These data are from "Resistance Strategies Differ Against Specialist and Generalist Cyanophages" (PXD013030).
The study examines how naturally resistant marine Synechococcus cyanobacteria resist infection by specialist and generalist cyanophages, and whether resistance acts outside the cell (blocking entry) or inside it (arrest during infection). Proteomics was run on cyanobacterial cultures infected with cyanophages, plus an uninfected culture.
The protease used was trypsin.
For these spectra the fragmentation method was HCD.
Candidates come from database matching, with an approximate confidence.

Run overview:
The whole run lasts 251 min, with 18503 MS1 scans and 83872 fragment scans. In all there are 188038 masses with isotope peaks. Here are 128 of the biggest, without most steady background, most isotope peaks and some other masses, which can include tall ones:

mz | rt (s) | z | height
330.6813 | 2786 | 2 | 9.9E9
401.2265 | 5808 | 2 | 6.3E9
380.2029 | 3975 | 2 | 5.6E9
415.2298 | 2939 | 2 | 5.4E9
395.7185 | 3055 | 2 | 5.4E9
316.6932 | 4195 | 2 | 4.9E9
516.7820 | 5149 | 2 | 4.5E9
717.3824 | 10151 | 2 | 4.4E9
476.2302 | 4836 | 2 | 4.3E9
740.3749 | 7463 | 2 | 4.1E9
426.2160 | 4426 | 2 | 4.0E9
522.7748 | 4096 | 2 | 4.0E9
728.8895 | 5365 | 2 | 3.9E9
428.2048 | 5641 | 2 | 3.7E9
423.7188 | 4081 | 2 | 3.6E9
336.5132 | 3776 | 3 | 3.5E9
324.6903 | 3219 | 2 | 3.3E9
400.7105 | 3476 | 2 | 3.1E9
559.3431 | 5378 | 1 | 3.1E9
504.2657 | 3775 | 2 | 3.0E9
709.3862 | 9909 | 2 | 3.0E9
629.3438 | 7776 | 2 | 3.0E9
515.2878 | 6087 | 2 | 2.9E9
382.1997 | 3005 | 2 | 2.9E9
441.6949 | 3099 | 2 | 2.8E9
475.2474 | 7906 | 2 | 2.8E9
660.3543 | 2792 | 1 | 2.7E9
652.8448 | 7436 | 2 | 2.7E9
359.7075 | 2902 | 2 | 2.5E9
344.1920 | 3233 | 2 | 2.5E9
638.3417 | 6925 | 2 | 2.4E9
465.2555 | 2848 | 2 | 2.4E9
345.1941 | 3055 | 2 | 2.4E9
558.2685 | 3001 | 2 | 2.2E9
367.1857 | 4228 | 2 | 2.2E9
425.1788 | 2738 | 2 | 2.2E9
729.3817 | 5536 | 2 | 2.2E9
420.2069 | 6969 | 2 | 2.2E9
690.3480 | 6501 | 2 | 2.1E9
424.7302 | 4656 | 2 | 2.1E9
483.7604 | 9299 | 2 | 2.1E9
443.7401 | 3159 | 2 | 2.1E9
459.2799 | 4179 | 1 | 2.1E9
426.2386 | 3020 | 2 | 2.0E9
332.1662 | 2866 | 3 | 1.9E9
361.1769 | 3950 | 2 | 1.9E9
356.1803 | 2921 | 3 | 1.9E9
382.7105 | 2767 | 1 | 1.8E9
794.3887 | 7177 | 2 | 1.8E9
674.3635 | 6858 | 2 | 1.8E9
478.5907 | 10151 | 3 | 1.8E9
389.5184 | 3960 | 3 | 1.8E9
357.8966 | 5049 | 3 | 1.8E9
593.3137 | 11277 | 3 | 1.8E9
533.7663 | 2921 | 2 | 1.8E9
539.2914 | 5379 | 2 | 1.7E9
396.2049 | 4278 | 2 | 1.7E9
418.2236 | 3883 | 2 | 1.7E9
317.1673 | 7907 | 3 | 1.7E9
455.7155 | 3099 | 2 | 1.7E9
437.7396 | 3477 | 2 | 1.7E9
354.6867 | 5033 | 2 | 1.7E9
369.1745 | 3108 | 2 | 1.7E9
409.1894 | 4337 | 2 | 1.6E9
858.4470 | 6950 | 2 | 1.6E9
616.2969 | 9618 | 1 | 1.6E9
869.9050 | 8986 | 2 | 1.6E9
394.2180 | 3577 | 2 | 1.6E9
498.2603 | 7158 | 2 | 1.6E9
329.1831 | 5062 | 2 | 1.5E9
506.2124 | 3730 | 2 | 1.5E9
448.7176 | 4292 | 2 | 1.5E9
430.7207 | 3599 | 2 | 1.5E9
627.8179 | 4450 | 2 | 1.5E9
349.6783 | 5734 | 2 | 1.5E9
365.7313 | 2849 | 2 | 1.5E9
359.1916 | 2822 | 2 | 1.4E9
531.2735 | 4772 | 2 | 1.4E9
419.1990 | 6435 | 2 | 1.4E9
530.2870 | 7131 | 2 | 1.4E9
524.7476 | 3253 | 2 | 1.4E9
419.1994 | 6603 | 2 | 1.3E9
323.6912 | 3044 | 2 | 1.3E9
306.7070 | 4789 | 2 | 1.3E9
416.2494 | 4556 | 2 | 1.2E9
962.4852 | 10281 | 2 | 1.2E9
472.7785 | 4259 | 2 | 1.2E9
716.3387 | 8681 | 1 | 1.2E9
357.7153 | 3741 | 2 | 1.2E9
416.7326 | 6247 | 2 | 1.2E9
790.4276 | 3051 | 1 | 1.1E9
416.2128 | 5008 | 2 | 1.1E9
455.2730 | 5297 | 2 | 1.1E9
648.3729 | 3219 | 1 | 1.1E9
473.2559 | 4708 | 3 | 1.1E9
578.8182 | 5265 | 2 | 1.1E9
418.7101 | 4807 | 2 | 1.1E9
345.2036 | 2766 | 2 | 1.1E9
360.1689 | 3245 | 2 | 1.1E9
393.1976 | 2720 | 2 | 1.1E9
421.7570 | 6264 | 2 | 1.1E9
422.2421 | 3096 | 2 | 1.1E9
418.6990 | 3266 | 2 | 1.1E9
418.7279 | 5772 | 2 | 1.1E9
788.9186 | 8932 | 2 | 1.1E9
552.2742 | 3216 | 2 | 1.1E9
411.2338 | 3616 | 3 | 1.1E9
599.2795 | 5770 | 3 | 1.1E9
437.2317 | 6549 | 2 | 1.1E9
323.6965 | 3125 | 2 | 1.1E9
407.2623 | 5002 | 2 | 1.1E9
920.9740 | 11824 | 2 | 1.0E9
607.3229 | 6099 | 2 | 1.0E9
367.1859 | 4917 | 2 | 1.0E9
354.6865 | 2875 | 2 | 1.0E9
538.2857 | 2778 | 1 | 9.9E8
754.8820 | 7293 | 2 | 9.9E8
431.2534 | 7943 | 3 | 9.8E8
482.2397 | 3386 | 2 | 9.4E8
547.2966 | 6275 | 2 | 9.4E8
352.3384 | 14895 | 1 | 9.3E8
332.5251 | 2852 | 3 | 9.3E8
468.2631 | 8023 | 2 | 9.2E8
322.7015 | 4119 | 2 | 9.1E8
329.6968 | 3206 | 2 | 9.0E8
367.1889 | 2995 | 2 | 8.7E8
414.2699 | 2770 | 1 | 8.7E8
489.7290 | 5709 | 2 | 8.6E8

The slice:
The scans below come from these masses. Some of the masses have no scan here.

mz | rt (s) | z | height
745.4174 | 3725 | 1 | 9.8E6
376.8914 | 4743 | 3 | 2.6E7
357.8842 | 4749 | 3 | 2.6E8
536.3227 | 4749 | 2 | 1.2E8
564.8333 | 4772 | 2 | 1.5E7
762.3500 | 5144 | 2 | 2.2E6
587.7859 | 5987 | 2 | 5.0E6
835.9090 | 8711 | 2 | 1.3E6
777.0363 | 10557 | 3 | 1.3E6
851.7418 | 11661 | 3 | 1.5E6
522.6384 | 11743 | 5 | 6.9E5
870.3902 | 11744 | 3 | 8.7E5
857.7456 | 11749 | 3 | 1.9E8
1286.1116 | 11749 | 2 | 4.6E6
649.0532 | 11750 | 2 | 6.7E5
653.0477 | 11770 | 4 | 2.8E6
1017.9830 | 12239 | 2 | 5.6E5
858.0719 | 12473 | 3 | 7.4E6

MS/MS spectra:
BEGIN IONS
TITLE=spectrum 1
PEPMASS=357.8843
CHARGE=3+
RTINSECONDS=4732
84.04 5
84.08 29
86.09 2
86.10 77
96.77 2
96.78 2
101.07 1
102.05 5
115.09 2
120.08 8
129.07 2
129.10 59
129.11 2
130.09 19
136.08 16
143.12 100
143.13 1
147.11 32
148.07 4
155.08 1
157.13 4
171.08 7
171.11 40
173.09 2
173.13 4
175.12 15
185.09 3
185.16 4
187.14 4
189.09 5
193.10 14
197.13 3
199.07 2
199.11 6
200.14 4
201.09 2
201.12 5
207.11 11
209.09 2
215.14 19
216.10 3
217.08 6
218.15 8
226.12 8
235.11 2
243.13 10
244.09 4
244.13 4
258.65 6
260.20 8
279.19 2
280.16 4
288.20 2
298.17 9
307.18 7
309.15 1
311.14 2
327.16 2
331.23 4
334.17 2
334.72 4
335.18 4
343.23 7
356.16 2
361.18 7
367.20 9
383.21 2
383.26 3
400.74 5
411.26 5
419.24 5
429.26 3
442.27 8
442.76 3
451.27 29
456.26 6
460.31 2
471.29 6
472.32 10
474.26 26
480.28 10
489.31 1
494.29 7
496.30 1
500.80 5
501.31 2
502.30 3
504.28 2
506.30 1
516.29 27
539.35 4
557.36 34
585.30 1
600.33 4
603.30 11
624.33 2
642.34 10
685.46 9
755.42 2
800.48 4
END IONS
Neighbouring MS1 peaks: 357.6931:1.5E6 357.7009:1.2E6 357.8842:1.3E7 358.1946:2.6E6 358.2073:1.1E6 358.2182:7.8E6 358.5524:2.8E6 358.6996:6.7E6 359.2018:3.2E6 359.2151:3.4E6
Shortlist:
1) AVTDKPSIIK - confident
What each peak is: [(143.12, "a2"), (86.10, "imm L/I"), (129.10, "y1-H2O"), (171.11, "b2"), (557.36, "y5"), (147.11, "y1"), (84.08, "imm K-NH3"), (451.27, "y8 2+"), (130.09, "y1-NH3"), (685.46, "y6"), (298.17, "internal-PSI"), (260.20, "y2"), (343.23, "y6 2+"), (217.08, "internal-TD"), (500.80, "y9 2+"), (189.09, "internal-TD-CO"), (411.26, "internal-PSII"), (400.74, "y7 2+"), (201.12, "internal-VT"), (539.35, "y5-H2O"), (334.72, "y6-NH3 2+"), (280.16, "internal-PSI-H2O"), (173.13, "internal-VT-CO"), (187.14, "y3 2+"), (244.13, "internal-DK"), (185.09, "internal-PS"), (460.31, "y4"), (279.19, "y5 2+"), (199.07, "internal-TD-H2O")]

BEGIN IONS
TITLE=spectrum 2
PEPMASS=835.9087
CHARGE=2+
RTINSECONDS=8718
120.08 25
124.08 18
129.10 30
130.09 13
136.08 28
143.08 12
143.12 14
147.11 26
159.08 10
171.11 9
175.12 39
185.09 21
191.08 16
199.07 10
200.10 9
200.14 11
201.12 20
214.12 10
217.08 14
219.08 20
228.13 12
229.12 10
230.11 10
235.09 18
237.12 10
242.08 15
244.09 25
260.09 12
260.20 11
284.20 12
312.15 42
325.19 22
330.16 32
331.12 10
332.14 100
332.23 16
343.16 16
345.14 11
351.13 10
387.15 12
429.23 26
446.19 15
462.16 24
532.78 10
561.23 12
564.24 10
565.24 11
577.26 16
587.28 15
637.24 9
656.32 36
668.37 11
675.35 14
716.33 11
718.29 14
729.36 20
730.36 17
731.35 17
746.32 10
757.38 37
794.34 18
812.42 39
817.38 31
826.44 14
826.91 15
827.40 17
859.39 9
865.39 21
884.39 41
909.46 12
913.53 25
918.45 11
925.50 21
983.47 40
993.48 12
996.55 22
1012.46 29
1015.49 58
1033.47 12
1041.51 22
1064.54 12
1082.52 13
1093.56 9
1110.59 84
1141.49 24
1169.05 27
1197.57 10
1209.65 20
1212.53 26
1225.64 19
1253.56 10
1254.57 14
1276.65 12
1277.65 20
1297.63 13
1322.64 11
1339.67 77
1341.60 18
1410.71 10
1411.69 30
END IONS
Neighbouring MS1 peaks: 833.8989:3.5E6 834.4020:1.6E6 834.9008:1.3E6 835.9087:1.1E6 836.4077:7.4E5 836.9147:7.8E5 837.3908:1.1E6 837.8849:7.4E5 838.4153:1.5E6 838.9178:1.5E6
Shortlist:
1) SMDQVNALRPLNPSE - confident
What each peak is: [(332.14, "y3"), (1110.59, "y10"), (1339.67, "b12"), (1015.49, "b9"), (812.42, "y7"), (656.32, "y6"), (462.16, "b4"), (996.55, "y9"), (325.19, "internal-PLN"), (925.50, "y8"), (219.08, "b2"), (1209.65, "y11"), (1225.64, "b11"), (235.09, "y2"), (827.40, "prec-NH3 2+"), (343.16, "internal-DQV"), (191.08, "a2"), (826.91, "prec-H2O 2+"), (446.19, "y4"), (217.08, "y2-H2O"), (561.23, "b5"), (1322.64, "b12-NH3"), (746.32, "b7"), (859.39, "b8"), (1093.56, "y10-NH3")]

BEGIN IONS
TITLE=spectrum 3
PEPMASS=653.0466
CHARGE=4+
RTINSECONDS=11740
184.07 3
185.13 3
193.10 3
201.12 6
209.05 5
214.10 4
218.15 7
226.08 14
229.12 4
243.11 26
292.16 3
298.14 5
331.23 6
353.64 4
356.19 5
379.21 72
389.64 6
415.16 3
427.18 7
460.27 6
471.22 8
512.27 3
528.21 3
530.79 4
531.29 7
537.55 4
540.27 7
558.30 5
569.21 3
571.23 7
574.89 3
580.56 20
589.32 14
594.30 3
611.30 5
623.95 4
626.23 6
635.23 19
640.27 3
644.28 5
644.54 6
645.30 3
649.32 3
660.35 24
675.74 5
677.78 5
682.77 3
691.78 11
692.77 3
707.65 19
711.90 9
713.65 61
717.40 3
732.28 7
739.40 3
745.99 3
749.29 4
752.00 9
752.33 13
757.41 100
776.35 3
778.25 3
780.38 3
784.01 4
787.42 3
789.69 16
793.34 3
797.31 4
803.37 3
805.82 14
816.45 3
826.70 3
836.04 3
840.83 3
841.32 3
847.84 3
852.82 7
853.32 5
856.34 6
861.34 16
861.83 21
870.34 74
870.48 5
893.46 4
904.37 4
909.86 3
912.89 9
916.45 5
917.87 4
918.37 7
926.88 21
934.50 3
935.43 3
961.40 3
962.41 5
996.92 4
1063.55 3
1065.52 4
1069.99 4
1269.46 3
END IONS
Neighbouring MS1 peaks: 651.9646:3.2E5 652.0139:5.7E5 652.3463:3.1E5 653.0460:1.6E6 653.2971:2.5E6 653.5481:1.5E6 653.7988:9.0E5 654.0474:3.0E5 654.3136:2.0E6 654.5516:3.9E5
Shortlist:
1) NQIDPGDGEDRDLFELPAEELAK + a potassium ion in place of a proton (+37.956 Da) (site open) - fairly confident
What each peak is: [(757.41, "y7"), (870.34, "b15 2+"), (379.21, "y7 2+"), (713.65, "y19 3+"), (243.11, "b2"), (660.35, "y6"), (861.83, "b15-NH3 2+"), (926.88, "b16 2+"), (861.34, "b15-H2O 2+"), (789.69, "y21 3+"), (805.82, "b14 2+"), (226.08, "b2-NH3"), (589.32, "y5"), (752.33, "y20 3+ iso1"), (752.00, "y20 3+"), (471.22, "b4"), (427.18, "internal-PAEE"), (218.15, "y2"), (540.27, "internal-PAEEL"), (918.37, "b16-NH3 2+"), (732.28, "b13 2+"), (201.12, "y2-NH3"), (460.27, "y4"), (331.23, "y3"), (611.30, "y16 3+"), (916.45, "y16 2+"), (356.19, "b3"), (870.48, "y8"), (298.14, "internal-PAE"), (917.87, "b16-H2O 2+"), (1069.99, "y19 2+"), (797.31, "b14-NH3 2+"), (229.12, "internal-ID"), (185.13, "internal-LA"), (739.40, "y7-H2O")]

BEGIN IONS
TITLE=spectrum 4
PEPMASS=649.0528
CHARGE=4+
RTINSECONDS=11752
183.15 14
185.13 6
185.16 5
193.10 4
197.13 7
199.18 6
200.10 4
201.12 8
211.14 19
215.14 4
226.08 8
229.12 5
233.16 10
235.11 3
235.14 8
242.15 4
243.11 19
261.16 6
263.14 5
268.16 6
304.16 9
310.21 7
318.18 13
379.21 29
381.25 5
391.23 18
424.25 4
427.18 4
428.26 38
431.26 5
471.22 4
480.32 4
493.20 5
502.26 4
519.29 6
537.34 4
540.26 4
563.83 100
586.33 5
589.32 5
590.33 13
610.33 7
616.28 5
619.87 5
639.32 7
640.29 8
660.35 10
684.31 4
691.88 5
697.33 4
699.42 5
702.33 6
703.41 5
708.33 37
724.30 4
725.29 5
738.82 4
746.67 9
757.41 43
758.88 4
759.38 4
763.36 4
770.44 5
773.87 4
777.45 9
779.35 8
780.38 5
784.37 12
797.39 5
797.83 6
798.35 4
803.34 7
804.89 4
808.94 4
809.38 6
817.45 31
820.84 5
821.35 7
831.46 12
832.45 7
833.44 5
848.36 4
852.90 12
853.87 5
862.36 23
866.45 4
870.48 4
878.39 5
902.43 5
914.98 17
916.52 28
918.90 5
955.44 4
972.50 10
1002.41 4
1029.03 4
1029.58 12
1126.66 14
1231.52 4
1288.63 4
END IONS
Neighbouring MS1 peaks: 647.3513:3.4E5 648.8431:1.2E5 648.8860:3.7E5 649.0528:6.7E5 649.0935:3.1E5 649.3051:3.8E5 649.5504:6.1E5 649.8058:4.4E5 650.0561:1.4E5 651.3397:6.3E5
Shortlist:
1) NQIDPGDGEDRDLFELPAEELAK with a sodium ion in place of a proton (+21.982 Da) (unlocalised) - tentative
What each peak is: [(757.41, "y7"), (708.33, "y19 3+"), (379.21, "y7 2+"), (862.36, "b15 2+"), (243.11, "b2"), (784.37, "y21 3+"), (660.35, "y6"), (746.67, "y20 3+"), (226.08, "b2-NH3"), (201.12, "y2-NH3"), (797.83, "b14 2+"), (589.32, "y5"), (918.90, "b16 2+"), (540.26, "internal-PAEEL"), (471.22, "b4"), (427.18, "internal-PAEE"), (870.48, "y8"), (724.30, "b13 2+")]

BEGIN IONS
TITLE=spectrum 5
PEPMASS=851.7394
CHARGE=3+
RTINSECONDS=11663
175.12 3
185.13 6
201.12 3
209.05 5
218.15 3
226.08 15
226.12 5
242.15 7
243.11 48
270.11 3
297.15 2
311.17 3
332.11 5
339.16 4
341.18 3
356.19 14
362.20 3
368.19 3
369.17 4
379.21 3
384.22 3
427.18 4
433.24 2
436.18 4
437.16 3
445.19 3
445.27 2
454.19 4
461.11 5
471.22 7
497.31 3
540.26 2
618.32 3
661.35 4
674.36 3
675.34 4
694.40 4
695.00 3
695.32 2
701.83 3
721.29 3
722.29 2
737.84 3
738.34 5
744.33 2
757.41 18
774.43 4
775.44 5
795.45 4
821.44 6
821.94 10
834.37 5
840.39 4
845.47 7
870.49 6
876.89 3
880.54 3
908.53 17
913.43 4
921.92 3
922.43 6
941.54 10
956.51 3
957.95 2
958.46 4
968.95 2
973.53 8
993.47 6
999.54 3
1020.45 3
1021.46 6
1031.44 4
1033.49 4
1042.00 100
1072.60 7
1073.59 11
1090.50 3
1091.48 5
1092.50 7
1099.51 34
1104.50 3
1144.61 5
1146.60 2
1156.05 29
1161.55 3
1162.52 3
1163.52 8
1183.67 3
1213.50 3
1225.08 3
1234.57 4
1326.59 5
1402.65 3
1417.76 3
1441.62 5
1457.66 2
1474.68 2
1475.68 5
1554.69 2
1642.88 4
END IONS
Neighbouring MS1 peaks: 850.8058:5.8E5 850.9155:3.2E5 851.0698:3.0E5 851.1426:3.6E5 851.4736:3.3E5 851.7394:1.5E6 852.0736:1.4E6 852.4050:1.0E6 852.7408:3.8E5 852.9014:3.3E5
Shortlist:
1) NQIDPGDGE(-18.01)DRDLFELPAEELAK - doubtful
2) NQIDPGDGED(-18.01)RDLFELPAEELAK - doubtful
3) NQIDPGD(-18.01)GEDRDLFELPAEELAK - doubtful
4) NQIDPGDGEDRD(-18.01)LFELPAEELAK - doubtful
What each peak is for the leading candidate: [(1042.00, "y19 2+"), (243.11, "b2"), (1099.51, "y20 2+"), (1156.05, "y21 2+"), (757.41, "y7"), (226.08, "b2-NH3"), (356.19, "b3"), (471.22, "b4"), (242.15, "internal-QI"), (870.49, "y8"), (993.47, "y18 2+"), (185.13, "internal-LA"), (1033.49, "y19-NH3 2+"), (427.18, "internal-PAEE"), (454.19, "b4-NH3"), (339.16, "b3-NH3"), (270.11, "internal-DPG"), (999.54, "y9"), (201.12, "y2-NH3"), (218.15, "y2"), (1090.50, "y20-H2O 2+"), (379.21, "y7 2+"), (1146.60, "y10"), (540.26, "internal-PAEEL")]

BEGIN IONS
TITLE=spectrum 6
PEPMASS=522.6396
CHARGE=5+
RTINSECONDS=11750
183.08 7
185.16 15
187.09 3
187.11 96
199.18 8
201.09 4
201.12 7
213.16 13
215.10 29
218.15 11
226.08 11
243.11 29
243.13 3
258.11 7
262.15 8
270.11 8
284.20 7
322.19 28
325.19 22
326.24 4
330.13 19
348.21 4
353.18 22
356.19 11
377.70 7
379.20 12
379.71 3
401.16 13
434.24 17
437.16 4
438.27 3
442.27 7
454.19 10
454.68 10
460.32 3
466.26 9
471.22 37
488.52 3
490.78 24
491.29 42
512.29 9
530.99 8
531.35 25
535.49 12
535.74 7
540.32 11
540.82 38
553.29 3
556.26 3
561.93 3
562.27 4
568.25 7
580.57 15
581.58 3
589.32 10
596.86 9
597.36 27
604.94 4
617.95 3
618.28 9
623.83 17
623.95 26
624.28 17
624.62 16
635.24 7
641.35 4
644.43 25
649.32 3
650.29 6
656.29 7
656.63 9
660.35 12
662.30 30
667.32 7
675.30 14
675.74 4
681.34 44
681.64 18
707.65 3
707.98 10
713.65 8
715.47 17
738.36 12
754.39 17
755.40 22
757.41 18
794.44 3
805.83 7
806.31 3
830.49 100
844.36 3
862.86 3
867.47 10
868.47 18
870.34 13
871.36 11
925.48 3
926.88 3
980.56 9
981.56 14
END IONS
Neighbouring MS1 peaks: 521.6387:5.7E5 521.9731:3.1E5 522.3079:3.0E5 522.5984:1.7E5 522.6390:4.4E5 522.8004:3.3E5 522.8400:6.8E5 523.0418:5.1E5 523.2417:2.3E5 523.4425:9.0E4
Same neutral mass and time as scan 3, whose b15 2+, b16 2+, y2, y5, y6, y7, y7 2+ and y19 3+ recur. So this is probably the same peptide, although on its own this scan gives no match.
Shortlist: no peptide assigned

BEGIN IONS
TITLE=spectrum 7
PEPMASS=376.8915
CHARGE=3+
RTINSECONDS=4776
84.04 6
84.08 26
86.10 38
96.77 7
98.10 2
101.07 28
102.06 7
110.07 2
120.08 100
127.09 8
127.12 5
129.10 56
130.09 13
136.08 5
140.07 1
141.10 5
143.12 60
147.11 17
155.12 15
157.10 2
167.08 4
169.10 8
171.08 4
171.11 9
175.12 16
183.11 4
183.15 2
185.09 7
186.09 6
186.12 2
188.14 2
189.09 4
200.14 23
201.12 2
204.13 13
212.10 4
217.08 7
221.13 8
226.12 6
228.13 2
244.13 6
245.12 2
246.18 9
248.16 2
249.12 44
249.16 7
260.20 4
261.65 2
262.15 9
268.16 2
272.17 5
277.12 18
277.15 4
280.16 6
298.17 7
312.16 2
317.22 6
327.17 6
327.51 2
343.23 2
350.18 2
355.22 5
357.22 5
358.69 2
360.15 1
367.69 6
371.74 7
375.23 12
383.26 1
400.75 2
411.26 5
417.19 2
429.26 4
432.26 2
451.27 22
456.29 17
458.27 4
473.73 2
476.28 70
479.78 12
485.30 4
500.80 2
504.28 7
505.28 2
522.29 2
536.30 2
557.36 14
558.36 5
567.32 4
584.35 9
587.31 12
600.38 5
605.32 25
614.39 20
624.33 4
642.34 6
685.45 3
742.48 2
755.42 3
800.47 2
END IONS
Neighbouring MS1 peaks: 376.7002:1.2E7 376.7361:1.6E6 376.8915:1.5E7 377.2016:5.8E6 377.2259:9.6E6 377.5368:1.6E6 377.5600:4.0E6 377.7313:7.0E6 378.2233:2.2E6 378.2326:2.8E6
Shortlist:
1) AVTDK(+57.02)PSIIK - tentative
2) (+57.02)-AVTDKPSIIK - doubtful
What each peak is for the leading candidate: [(143.12, "a2"), (129.10, "y1-H2O"), (86.10, "imm L/I"), (84.08, "imm K-NH3"), (147.11, "y1"), (557.36, "y5"), (130.09, "y1-NH3"), (479.78, "y8 2+"), (171.11, "b2"), (371.74, "y6 2+"), (260.20, "y2"), (429.26, "y7 2+"), (742.48, "y6")]

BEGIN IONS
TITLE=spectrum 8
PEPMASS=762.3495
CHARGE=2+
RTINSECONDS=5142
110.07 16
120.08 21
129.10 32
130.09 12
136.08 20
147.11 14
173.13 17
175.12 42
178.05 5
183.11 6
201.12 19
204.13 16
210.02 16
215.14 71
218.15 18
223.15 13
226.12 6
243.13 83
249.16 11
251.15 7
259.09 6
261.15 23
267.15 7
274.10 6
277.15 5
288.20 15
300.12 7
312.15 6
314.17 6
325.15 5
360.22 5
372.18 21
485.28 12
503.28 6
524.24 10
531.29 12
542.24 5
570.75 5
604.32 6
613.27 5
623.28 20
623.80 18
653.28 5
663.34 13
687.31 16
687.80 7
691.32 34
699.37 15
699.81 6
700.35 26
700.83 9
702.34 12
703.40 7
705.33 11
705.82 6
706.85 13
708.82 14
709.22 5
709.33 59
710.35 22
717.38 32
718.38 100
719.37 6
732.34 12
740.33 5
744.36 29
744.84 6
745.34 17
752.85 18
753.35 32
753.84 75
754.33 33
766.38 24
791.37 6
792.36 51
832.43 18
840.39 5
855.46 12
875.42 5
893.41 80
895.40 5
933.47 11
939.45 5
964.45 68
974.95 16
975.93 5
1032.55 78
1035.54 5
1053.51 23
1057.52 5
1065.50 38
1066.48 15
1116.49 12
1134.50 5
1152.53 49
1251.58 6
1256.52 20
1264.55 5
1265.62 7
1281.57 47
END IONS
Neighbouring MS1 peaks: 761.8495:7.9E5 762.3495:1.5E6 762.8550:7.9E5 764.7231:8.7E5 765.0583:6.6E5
Shortlist:
1) LEESTATTC(+57.02)NEIR - confident
What each peak is: [(243.13, "b2"), (893.41, "y7"), (753.84, "prec-NH3 2+"), (215.14, "a2"), (964.45, "y8"), (792.36, "y6"), (1152.53, "y10"), (1281.57, "y11"), (175.12, "y1"), (1065.50, "y9"), (691.32, "y5"), (753.35, "prec-H2O 2+"), (372.18, "b3"), (288.20, "y2"), (732.34, "b7"), (531.29, "y4"), (524.24, "y9-H2O 2+"), (542.24, "b5-H2O"), (1264.55, "y11-NH3")]

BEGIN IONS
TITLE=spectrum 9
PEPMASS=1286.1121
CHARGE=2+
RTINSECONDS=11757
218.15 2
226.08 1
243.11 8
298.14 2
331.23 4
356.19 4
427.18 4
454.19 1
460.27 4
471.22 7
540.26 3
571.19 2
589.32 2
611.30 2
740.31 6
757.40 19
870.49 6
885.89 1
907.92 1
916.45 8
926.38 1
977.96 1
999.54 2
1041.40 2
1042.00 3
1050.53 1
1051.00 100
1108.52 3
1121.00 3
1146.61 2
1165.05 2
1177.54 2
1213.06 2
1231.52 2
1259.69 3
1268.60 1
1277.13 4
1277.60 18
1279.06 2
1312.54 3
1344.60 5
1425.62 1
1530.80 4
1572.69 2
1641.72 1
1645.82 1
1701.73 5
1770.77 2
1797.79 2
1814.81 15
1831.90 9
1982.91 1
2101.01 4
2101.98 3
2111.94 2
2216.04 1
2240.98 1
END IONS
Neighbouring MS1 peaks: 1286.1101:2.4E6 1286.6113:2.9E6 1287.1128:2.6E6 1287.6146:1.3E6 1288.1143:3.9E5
Against scan 3, the neutral mass is about 37.95 Da lighter. The peaks in common include that scan's b4, y2, y3, y4, y5, y7, y8 and y16 2+. Shifted by that mass, divided by the ion's charge: scan 3's b16 2+ to 907.92, y19 2+ to 1051.00.
Shortlist:
1) NQIDPGDGEDRDLFELPAEELAK - confident
What each peak is: [(1051.00, "y19 2+"), (757.40, "y7"), (1277.60, "prec-NH3 2+"), (1814.81, "b16"), (1831.90, "y16"), (916.45, "y16 2+"), (243.11, "b2"), (471.22, "b4"), (870.49, "y8"), (740.31, "b7"), (1701.73, "b15"), (460.27, "y4"), (427.18, "internal-PAEE"), (1530.80, "y13"), (356.19, "b3"), (2101.01, "y19"), (331.23, "y3"), (540.26, "internal-PAEEL"), (1042.00, "y19-H2O 2+"), (1312.54, "b12"), (1108.52, "y20 2+"), (1121.00, "b20 2+"), (1259.69, "y11"), (1213.06, "b22 2+"), (611.30, "internal-PAEELA"), (1177.54, "b21 2+"), (1572.69, "b14"), (218.15, "y2"), (571.19, "internal-PGDGED"), (589.32, "y5"), (2111.94, "b19"), (298.14, "internal-PAE"), (1041.40, "b10"), (999.54, "y9"), (1797.79, "b16-NH3"), (1146.61, "y10"), (1165.05, "y21 2+"), (2240.98, "b20"), (1425.62, "b13"), (907.92, "b16 2+"), (454.19, "b4-NH3"), (226.08, "b2-NH3"), (1982.91, "b18"), (926.38, "b9"), (2216.04, "y20")]

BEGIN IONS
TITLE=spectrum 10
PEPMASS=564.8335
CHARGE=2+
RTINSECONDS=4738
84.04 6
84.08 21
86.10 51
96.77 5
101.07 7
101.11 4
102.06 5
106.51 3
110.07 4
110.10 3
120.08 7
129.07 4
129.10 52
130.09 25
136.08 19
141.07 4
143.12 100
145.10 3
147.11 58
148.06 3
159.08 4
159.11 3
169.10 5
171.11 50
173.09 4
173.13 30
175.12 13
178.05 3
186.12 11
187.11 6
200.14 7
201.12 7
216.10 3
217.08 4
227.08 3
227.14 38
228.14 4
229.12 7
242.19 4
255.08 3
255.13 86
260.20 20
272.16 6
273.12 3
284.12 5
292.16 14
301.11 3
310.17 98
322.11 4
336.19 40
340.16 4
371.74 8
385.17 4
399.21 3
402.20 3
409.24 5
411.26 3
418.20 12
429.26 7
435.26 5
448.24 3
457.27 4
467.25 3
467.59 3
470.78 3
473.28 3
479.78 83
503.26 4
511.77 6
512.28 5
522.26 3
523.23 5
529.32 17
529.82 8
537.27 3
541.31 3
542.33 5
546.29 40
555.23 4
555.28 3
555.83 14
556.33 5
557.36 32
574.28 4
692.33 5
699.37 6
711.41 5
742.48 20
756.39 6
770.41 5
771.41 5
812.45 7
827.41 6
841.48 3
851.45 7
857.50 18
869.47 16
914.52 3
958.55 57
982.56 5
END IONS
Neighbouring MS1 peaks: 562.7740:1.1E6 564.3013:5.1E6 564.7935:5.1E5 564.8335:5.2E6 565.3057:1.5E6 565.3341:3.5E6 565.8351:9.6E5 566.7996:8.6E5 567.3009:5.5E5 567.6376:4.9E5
Relative to scan 1, the neutral mass is about 57.02 Da heavier. Shared peaks include scan 1's b2, y1, y2 and y5. Shifted by that mass, divided by the ion's charge: scan 1's y6 to 742.48, y6 2+ to 371.74, y7 2+ to 429.26, y8 2+ to 479.78.
Shortlist:
1) AVTDK(+57.02)PSIIK - leaning
2) AVTDK(+57.02)PSLIK - doubtful
What each peak is for the leading candidate: [(143.12, "a2"), (479.78, "y8 2+"), (147.11, "y1"), (958.55, "y8"), (129.10, "y1-H2O"), (86.10, "imm L/I"), (171.11, "b2"), (557.36, "y5"), (173.13, "internal-VT-CO"), (130.09, "y1-NH3"), (84.08, "imm K-NH3"), (742.48, "y6"), (260.20, "y2"), (857.50, "y7"), (869.47, "b8"), (555.83, "prec-H2O 2+"), (371.74, "y6 2+"), (851.45, "b8-H2O"), (429.26, "y7 2+"), (201.12, "internal-VT"), (756.39, "b7"), (272.16, "b3"), (982.56, "b9"), (242.19, "y2-H2O"), (217.08, "internal-TD"), (101.11, "imm K"), (470.78, "y8-H2O 2+"), (402.20, "internal-TDK(+57.02)"), (841.48, "a8"), (411.26, "internal-PSII")]

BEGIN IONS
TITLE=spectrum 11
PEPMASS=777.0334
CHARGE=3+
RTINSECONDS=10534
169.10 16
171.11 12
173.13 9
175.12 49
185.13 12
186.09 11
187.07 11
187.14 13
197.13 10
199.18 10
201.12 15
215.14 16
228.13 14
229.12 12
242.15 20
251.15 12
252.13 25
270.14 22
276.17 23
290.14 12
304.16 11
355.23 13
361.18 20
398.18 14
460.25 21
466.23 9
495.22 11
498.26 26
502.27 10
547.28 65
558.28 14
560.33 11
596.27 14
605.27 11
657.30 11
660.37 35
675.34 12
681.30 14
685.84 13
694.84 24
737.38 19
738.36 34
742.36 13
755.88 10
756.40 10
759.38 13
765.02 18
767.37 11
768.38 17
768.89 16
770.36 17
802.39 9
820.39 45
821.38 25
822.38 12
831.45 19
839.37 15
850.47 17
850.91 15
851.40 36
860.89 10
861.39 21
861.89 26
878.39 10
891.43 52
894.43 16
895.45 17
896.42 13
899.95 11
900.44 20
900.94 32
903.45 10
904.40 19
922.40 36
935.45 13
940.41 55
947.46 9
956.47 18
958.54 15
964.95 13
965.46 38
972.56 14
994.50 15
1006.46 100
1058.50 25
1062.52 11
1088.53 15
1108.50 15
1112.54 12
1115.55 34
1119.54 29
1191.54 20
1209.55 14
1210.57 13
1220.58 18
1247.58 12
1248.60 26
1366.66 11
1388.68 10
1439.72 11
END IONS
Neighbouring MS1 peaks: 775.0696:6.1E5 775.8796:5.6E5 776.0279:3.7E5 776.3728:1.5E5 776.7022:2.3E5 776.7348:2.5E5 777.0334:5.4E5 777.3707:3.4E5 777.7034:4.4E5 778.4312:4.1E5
Shortlist:
1) LHEDWGTTPATIDAC(+57.02)LSVADR selected as M+1 - confident
What each peak is: [(1006.46, "y9"), (547.28, "y5"), (940.41, "b8"), (891.43, "y8"), (175.12, "y1"), (820.39, "y7"), (922.40, "b8-H2O"), (660.37, "y6"), (1119.54, "y10"), (498.26, "internal-PATID"), (252.13, "internal-TPA-H2O"), (694.84, "y13 2+"), (270.14, "internal-TPA"), (460.25, "y4"), (1191.54, "b11-H2O"), (361.18, "y3"), (1220.58, "y11"), (1108.50, "b10"), (839.37, "b7"), (596.27, "b11-H2O 2+"), (681.30, "b5"), (1209.55, "b11"), (685.84, "y13-H2O 2+"), (251.15, "b2"), (290.14, "y2"), (495.22, "b4"), (605.27, "b11 2+"), (1388.68, "y13")]

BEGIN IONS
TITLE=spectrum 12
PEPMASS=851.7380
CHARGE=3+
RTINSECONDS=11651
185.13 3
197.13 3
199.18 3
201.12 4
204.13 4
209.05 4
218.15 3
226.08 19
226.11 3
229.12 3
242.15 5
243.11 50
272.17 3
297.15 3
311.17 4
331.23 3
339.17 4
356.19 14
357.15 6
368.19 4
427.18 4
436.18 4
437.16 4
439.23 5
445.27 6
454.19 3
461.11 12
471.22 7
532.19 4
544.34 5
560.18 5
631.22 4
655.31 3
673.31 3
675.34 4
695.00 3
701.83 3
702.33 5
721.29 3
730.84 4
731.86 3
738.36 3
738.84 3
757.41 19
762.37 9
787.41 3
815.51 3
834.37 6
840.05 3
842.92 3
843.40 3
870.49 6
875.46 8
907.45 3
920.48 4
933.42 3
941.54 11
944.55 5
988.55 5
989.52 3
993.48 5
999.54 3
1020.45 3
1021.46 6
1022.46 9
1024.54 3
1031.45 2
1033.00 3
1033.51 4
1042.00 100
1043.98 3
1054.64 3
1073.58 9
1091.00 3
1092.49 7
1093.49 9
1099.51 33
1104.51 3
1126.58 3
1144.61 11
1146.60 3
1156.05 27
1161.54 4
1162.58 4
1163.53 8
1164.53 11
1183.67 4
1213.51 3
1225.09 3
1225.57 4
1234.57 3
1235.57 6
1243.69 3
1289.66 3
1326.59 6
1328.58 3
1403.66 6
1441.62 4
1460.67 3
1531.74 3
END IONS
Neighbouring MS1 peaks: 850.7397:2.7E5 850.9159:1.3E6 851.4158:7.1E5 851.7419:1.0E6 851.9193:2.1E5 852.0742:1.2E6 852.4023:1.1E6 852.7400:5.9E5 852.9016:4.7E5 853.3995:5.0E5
Shortlist:
1) NQIDPGDGE(-18.01)DRDLFELPAEELAK - doubtful
2) NQIDPGDGED(-18.01)RDLFELPAEELAK - doubtful
3) NQIDPGDGEDRD(-18.01)LFELPAEELAK - doubtful
What each peak is for the leading candidate: [(1042.00, "y19 2+"), (243.11, "b2"), (1099.51, "y20 2+"), (1156.05, "y21 2+"), (757.41, "y7"), (226.08, "b2-NH3"), (356.19, "b3"), (471.22, "b4"), (870.49, "y8"), (993.48, "y18 2+"), (242.15, "internal-QI"), (201.12, "y2-NH3"), (427.18, "internal-PAEE"), (339.17, "b3-NH3"), (185.13, "internal-LA"), (1146.60, "y10"), (1091.00, "y20-NH3 2+"), (999.54, "y9"), (454.19, "b4-NH3"), (218.15, "y2"), (331.23, "y3"), (907.45, "y16 2+"), (229.12, "internal-ID"), (1033.00, "y19-H2O 2+")]

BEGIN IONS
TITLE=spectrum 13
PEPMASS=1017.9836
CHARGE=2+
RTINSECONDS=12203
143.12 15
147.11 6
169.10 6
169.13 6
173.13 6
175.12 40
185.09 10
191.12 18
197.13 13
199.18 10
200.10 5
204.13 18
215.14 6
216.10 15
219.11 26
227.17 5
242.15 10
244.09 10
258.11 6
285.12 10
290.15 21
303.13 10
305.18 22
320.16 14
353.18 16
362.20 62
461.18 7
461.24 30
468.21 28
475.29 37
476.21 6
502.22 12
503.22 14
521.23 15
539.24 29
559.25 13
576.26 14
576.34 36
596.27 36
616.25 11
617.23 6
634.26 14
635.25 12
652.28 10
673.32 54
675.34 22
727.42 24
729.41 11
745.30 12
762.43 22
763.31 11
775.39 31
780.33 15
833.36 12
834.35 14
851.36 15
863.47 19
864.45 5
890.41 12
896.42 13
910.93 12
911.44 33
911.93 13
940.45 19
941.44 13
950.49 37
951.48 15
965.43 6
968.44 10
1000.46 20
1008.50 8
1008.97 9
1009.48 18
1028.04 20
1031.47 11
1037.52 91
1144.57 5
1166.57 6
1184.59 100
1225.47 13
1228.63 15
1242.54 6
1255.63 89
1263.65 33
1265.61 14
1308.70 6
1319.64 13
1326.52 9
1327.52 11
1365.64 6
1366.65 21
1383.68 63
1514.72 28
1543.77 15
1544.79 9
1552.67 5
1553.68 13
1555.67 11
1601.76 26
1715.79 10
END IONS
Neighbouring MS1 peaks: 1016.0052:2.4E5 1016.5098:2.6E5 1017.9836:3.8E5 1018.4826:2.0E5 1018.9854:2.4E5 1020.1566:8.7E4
Shortlist:
1) AFTNSMQAFSSTWTLGTGK - confident
What each peak is: [(1184.59, "y11"), (1037.52, "y10"), (1255.63, "y12"), (1383.68, "y13"), (362.20, "y4"), (475.29, "y5"), (950.49, "y9"), (1514.72, "y14"), (1601.76, "y15"), (219.11, "b2"), (305.18, "y3"), (1366.65, "y13-NH3"), (863.47, "y8"), (1009.48, "prec-NH3 2+"), (204.13, "y2"), (191.12, "a2"), (780.33, "b7"), (216.10, "internal-TN"), (521.23, "b5"), (851.36, "b8"), (834.35, "b8-NH3"), (634.26, "b6-H2O"), (503.22, "b5-H2O"), (320.16, "b3"), (197.13, "internal-TL-H2O"), (635.25, "b6-NH3"), (833.36, "b8-H2O"), (763.31, "b7-NH3"), (652.28, "b6"), (285.12, "internal-TNS-H2O"), (1715.79, "y16"), (303.13, "internal-TNS"), (1008.97, "prec-H2O 2+"), (461.18, "internal-NSMQ"), (215.14, "internal-TL"), (147.11, "y1"), (1166.57, "y11-H2O"), (200.10, "internal-QA")]

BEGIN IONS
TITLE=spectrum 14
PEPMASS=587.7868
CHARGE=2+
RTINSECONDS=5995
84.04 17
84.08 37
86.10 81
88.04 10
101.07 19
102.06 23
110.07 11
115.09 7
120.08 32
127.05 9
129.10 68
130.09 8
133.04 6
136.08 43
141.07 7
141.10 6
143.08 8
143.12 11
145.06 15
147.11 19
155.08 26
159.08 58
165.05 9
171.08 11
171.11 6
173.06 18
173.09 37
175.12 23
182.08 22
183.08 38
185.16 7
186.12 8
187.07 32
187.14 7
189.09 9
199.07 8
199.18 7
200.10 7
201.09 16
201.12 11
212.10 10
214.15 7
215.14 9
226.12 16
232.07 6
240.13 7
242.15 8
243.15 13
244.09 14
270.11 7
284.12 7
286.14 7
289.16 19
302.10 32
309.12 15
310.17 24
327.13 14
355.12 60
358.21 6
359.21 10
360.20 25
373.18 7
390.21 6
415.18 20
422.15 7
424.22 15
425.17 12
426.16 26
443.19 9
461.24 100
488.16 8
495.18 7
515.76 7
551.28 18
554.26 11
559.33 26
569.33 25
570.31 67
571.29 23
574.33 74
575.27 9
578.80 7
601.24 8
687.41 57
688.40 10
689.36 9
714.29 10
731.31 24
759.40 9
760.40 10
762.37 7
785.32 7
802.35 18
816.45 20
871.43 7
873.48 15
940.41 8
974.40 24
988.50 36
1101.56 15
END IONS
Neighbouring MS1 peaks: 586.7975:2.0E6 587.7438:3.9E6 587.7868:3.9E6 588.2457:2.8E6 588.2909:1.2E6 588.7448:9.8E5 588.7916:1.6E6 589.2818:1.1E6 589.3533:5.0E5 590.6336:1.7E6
Shortlist:
1) DAN(+0.98)GELITAGGR - confident
What each peak is: [(461.24, "y5"), (86.10, "imm L/I"), (574.33, "y6"), (159.08, "a2"), (687.41, "y7"), (988.50, "y10"), (302.10, "b3"), (187.07, "b2"), (360.20, "y4"), (102.06, "imm E"), (175.12, "y1"), (816.45, "y8"), (415.18, "internal-N(+0.98)GEL"), (289.16, "y3"), (84.04, "imm E-H2O"), (873.48, "y9"), (244.09, "internal-AN(+0.98)G"), (88.04, "a1"), (601.24, "b6"), (488.16, "b5")]

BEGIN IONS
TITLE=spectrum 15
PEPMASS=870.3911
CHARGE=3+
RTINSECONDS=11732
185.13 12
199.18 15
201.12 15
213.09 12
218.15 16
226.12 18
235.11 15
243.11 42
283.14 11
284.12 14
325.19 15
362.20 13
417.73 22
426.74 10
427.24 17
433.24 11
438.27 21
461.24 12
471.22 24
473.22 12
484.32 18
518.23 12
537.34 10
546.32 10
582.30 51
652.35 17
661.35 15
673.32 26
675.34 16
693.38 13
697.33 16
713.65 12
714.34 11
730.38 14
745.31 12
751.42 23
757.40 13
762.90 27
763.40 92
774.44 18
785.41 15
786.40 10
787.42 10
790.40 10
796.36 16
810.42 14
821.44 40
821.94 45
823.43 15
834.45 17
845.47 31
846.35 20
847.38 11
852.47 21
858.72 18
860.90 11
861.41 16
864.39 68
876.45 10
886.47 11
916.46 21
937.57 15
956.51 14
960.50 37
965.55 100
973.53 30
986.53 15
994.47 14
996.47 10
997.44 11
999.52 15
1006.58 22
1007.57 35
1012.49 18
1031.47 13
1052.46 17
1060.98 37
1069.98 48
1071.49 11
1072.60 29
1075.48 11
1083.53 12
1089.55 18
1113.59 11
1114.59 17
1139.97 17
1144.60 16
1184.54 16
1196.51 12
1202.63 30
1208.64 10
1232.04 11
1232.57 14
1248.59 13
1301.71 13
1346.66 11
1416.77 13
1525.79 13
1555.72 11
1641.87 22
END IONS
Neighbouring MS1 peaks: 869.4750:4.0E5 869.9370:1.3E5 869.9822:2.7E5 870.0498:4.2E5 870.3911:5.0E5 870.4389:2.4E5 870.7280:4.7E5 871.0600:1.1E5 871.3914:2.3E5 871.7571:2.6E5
Shortlist:
1) NQIDPGDGEDRDLFELPAEELAK with a calcium ion in place of two protons (+37.947 Da); the site is not settled - tentative
What each peak is: [(864.39, "prec-H2O 3+"), (1069.98, "y19 2+"), (243.11, "b2"), (1060.98, "y19-H2O 2+"), (471.22, "b4"), (852.47, "y8-H2O"), (916.46, "y16 2+"), (1139.97, "b20 2+"), (427.24, "y8-NH3 2+"), (218.15, "y2"), (823.43, "y14 2+"), (201.12, "y2-NH3"), (757.40, "y7"), (1196.51, "b21 2+"), (1232.04, "b22 2+")]

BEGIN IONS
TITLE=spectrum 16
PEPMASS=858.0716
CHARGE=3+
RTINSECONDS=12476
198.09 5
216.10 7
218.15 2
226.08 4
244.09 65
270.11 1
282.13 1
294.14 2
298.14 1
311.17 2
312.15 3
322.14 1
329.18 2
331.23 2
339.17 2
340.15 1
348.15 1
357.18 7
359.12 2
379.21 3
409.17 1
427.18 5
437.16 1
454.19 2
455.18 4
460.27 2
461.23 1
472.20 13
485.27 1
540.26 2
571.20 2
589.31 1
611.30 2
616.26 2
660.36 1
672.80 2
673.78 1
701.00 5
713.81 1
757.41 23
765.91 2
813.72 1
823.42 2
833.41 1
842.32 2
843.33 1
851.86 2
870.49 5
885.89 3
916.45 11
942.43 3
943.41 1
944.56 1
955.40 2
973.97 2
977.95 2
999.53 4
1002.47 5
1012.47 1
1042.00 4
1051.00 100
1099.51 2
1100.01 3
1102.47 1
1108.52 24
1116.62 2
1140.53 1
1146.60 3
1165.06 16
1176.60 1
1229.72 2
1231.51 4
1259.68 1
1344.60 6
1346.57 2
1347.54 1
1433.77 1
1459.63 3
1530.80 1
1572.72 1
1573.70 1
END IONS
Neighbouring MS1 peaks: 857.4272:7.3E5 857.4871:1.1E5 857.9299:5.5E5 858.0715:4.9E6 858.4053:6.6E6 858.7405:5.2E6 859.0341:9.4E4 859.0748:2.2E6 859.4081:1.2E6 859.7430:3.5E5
Against scan 9, the neutral mass is about 0.98 Da heavier. The peaks in common include scan 9's y9, y10, y11, y13, y16 2+, y19 2+, y20 2+ and y21 2+. Shifted by that mass: that scan's b2 to 244.09, b3 to 357.18, b4 to 472.20.
Shortlist:
1) N(+0.98)QIDPGDGEDRDLFELPAEELAK - leaning
2) NQ(+0.98)IDPGDGEDRDLFELPAEELAK - doubtful
What each peak is for the leading candidate: [(1051.00, "y19 2+"), (244.09, "b2"), (1108.52, "y20 2+"), (757.41, "y7"), (1165.06, "y21 2+"), (472.20, "b4"), (916.45, "y16 2+"), (357.18, "b3"), (216.10, "a2"), (1002.47, "y18 2+"), (870.49, "y8"), (427.18, "internal-PAEE"), (226.08, "b2-H2O"), (999.53, "y9"), (1042.00, "y19-H2O 2+"), (455.18, "b4-NH3"), (1146.60, "y10"), (379.21, "y7 2+"), (1100.01, "y20-NH3 2+"), (359.12, "internal-GDGE"), (331.23, "y3"), (460.27, "y4"), (540.26, "internal-PAEEL"), (339.17, "b3-H2O"), (218.15, "y2"), (973.97, "y17 2+"), (329.18, "a3"), (1099.51, "y20-H2O 2+"), (611.30, "internal-PAEELA"), (851.86, "b15 2+"), (823.42, "y14 2+"), (765.91, "y13 2+"), (571.20, "internal-PGDGED"), (454.19, "b4-H2O"), (298.14, "internal-PAE"), (713.81, "b13 2+"), (589.31, "y5"), (270.11, "internal-DPG"), (660.36, "y6"), (1259.68, "y11"), (340.15, "b3-NH3"), (1530.80, "y13")]

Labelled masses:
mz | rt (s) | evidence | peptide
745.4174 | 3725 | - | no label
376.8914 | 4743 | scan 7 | AVTDK(+57.02)PSIIK (only a guess)
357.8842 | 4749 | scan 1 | AVTDKPSIIK
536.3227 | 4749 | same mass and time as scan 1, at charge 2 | AVTDKPSIIK
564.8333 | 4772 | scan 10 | AVTDK(+57.02)PSIIK (uncertain)
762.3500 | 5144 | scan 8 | LEESTATTC(+57.02)NEIR
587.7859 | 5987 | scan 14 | DAN(+0.98)GELITAGGR
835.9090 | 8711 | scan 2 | SMDQVNALRPLNPSE
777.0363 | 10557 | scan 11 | LHEDWGTTPATIDAC(+57.02)LSVADR selected as M+1
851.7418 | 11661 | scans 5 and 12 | NQIDPGDGE(-18.01)DRDLFELPAEELAK (site uncertain)
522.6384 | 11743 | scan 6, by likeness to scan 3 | NQIDPGDGEDRDLFELPAEELAK with a potassium ion in place of a proton (+37.956 Da); the site is not settled
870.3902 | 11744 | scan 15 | NQIDPGDGEDRDLFELPAEELAK, carrying a calcium ion in place of two protons (+37.947 Da) at an undetermined site (only a guess)
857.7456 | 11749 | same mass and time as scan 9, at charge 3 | NQIDPGDGEDRDLFELPAEELAK
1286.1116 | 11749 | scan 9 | NQIDPGDGEDRDLFELPAEELAK
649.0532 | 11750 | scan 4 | NQIDPGDGEDRDLFELPAEELAK with a sodium ion in place of a proton (+21.982 Da) (unlocalised) (only a guess)
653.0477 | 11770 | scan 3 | NQIDPGDGEDRDLFELPAEELAK with a potassium ion in place of a proton (+37.956 Da) (unlocalised)
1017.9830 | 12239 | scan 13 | AFTNSMQAFSSTWTLGTGK
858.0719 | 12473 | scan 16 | N(+0.98)QIDPGDGEDRDLFELPAEELAK (site uncertain)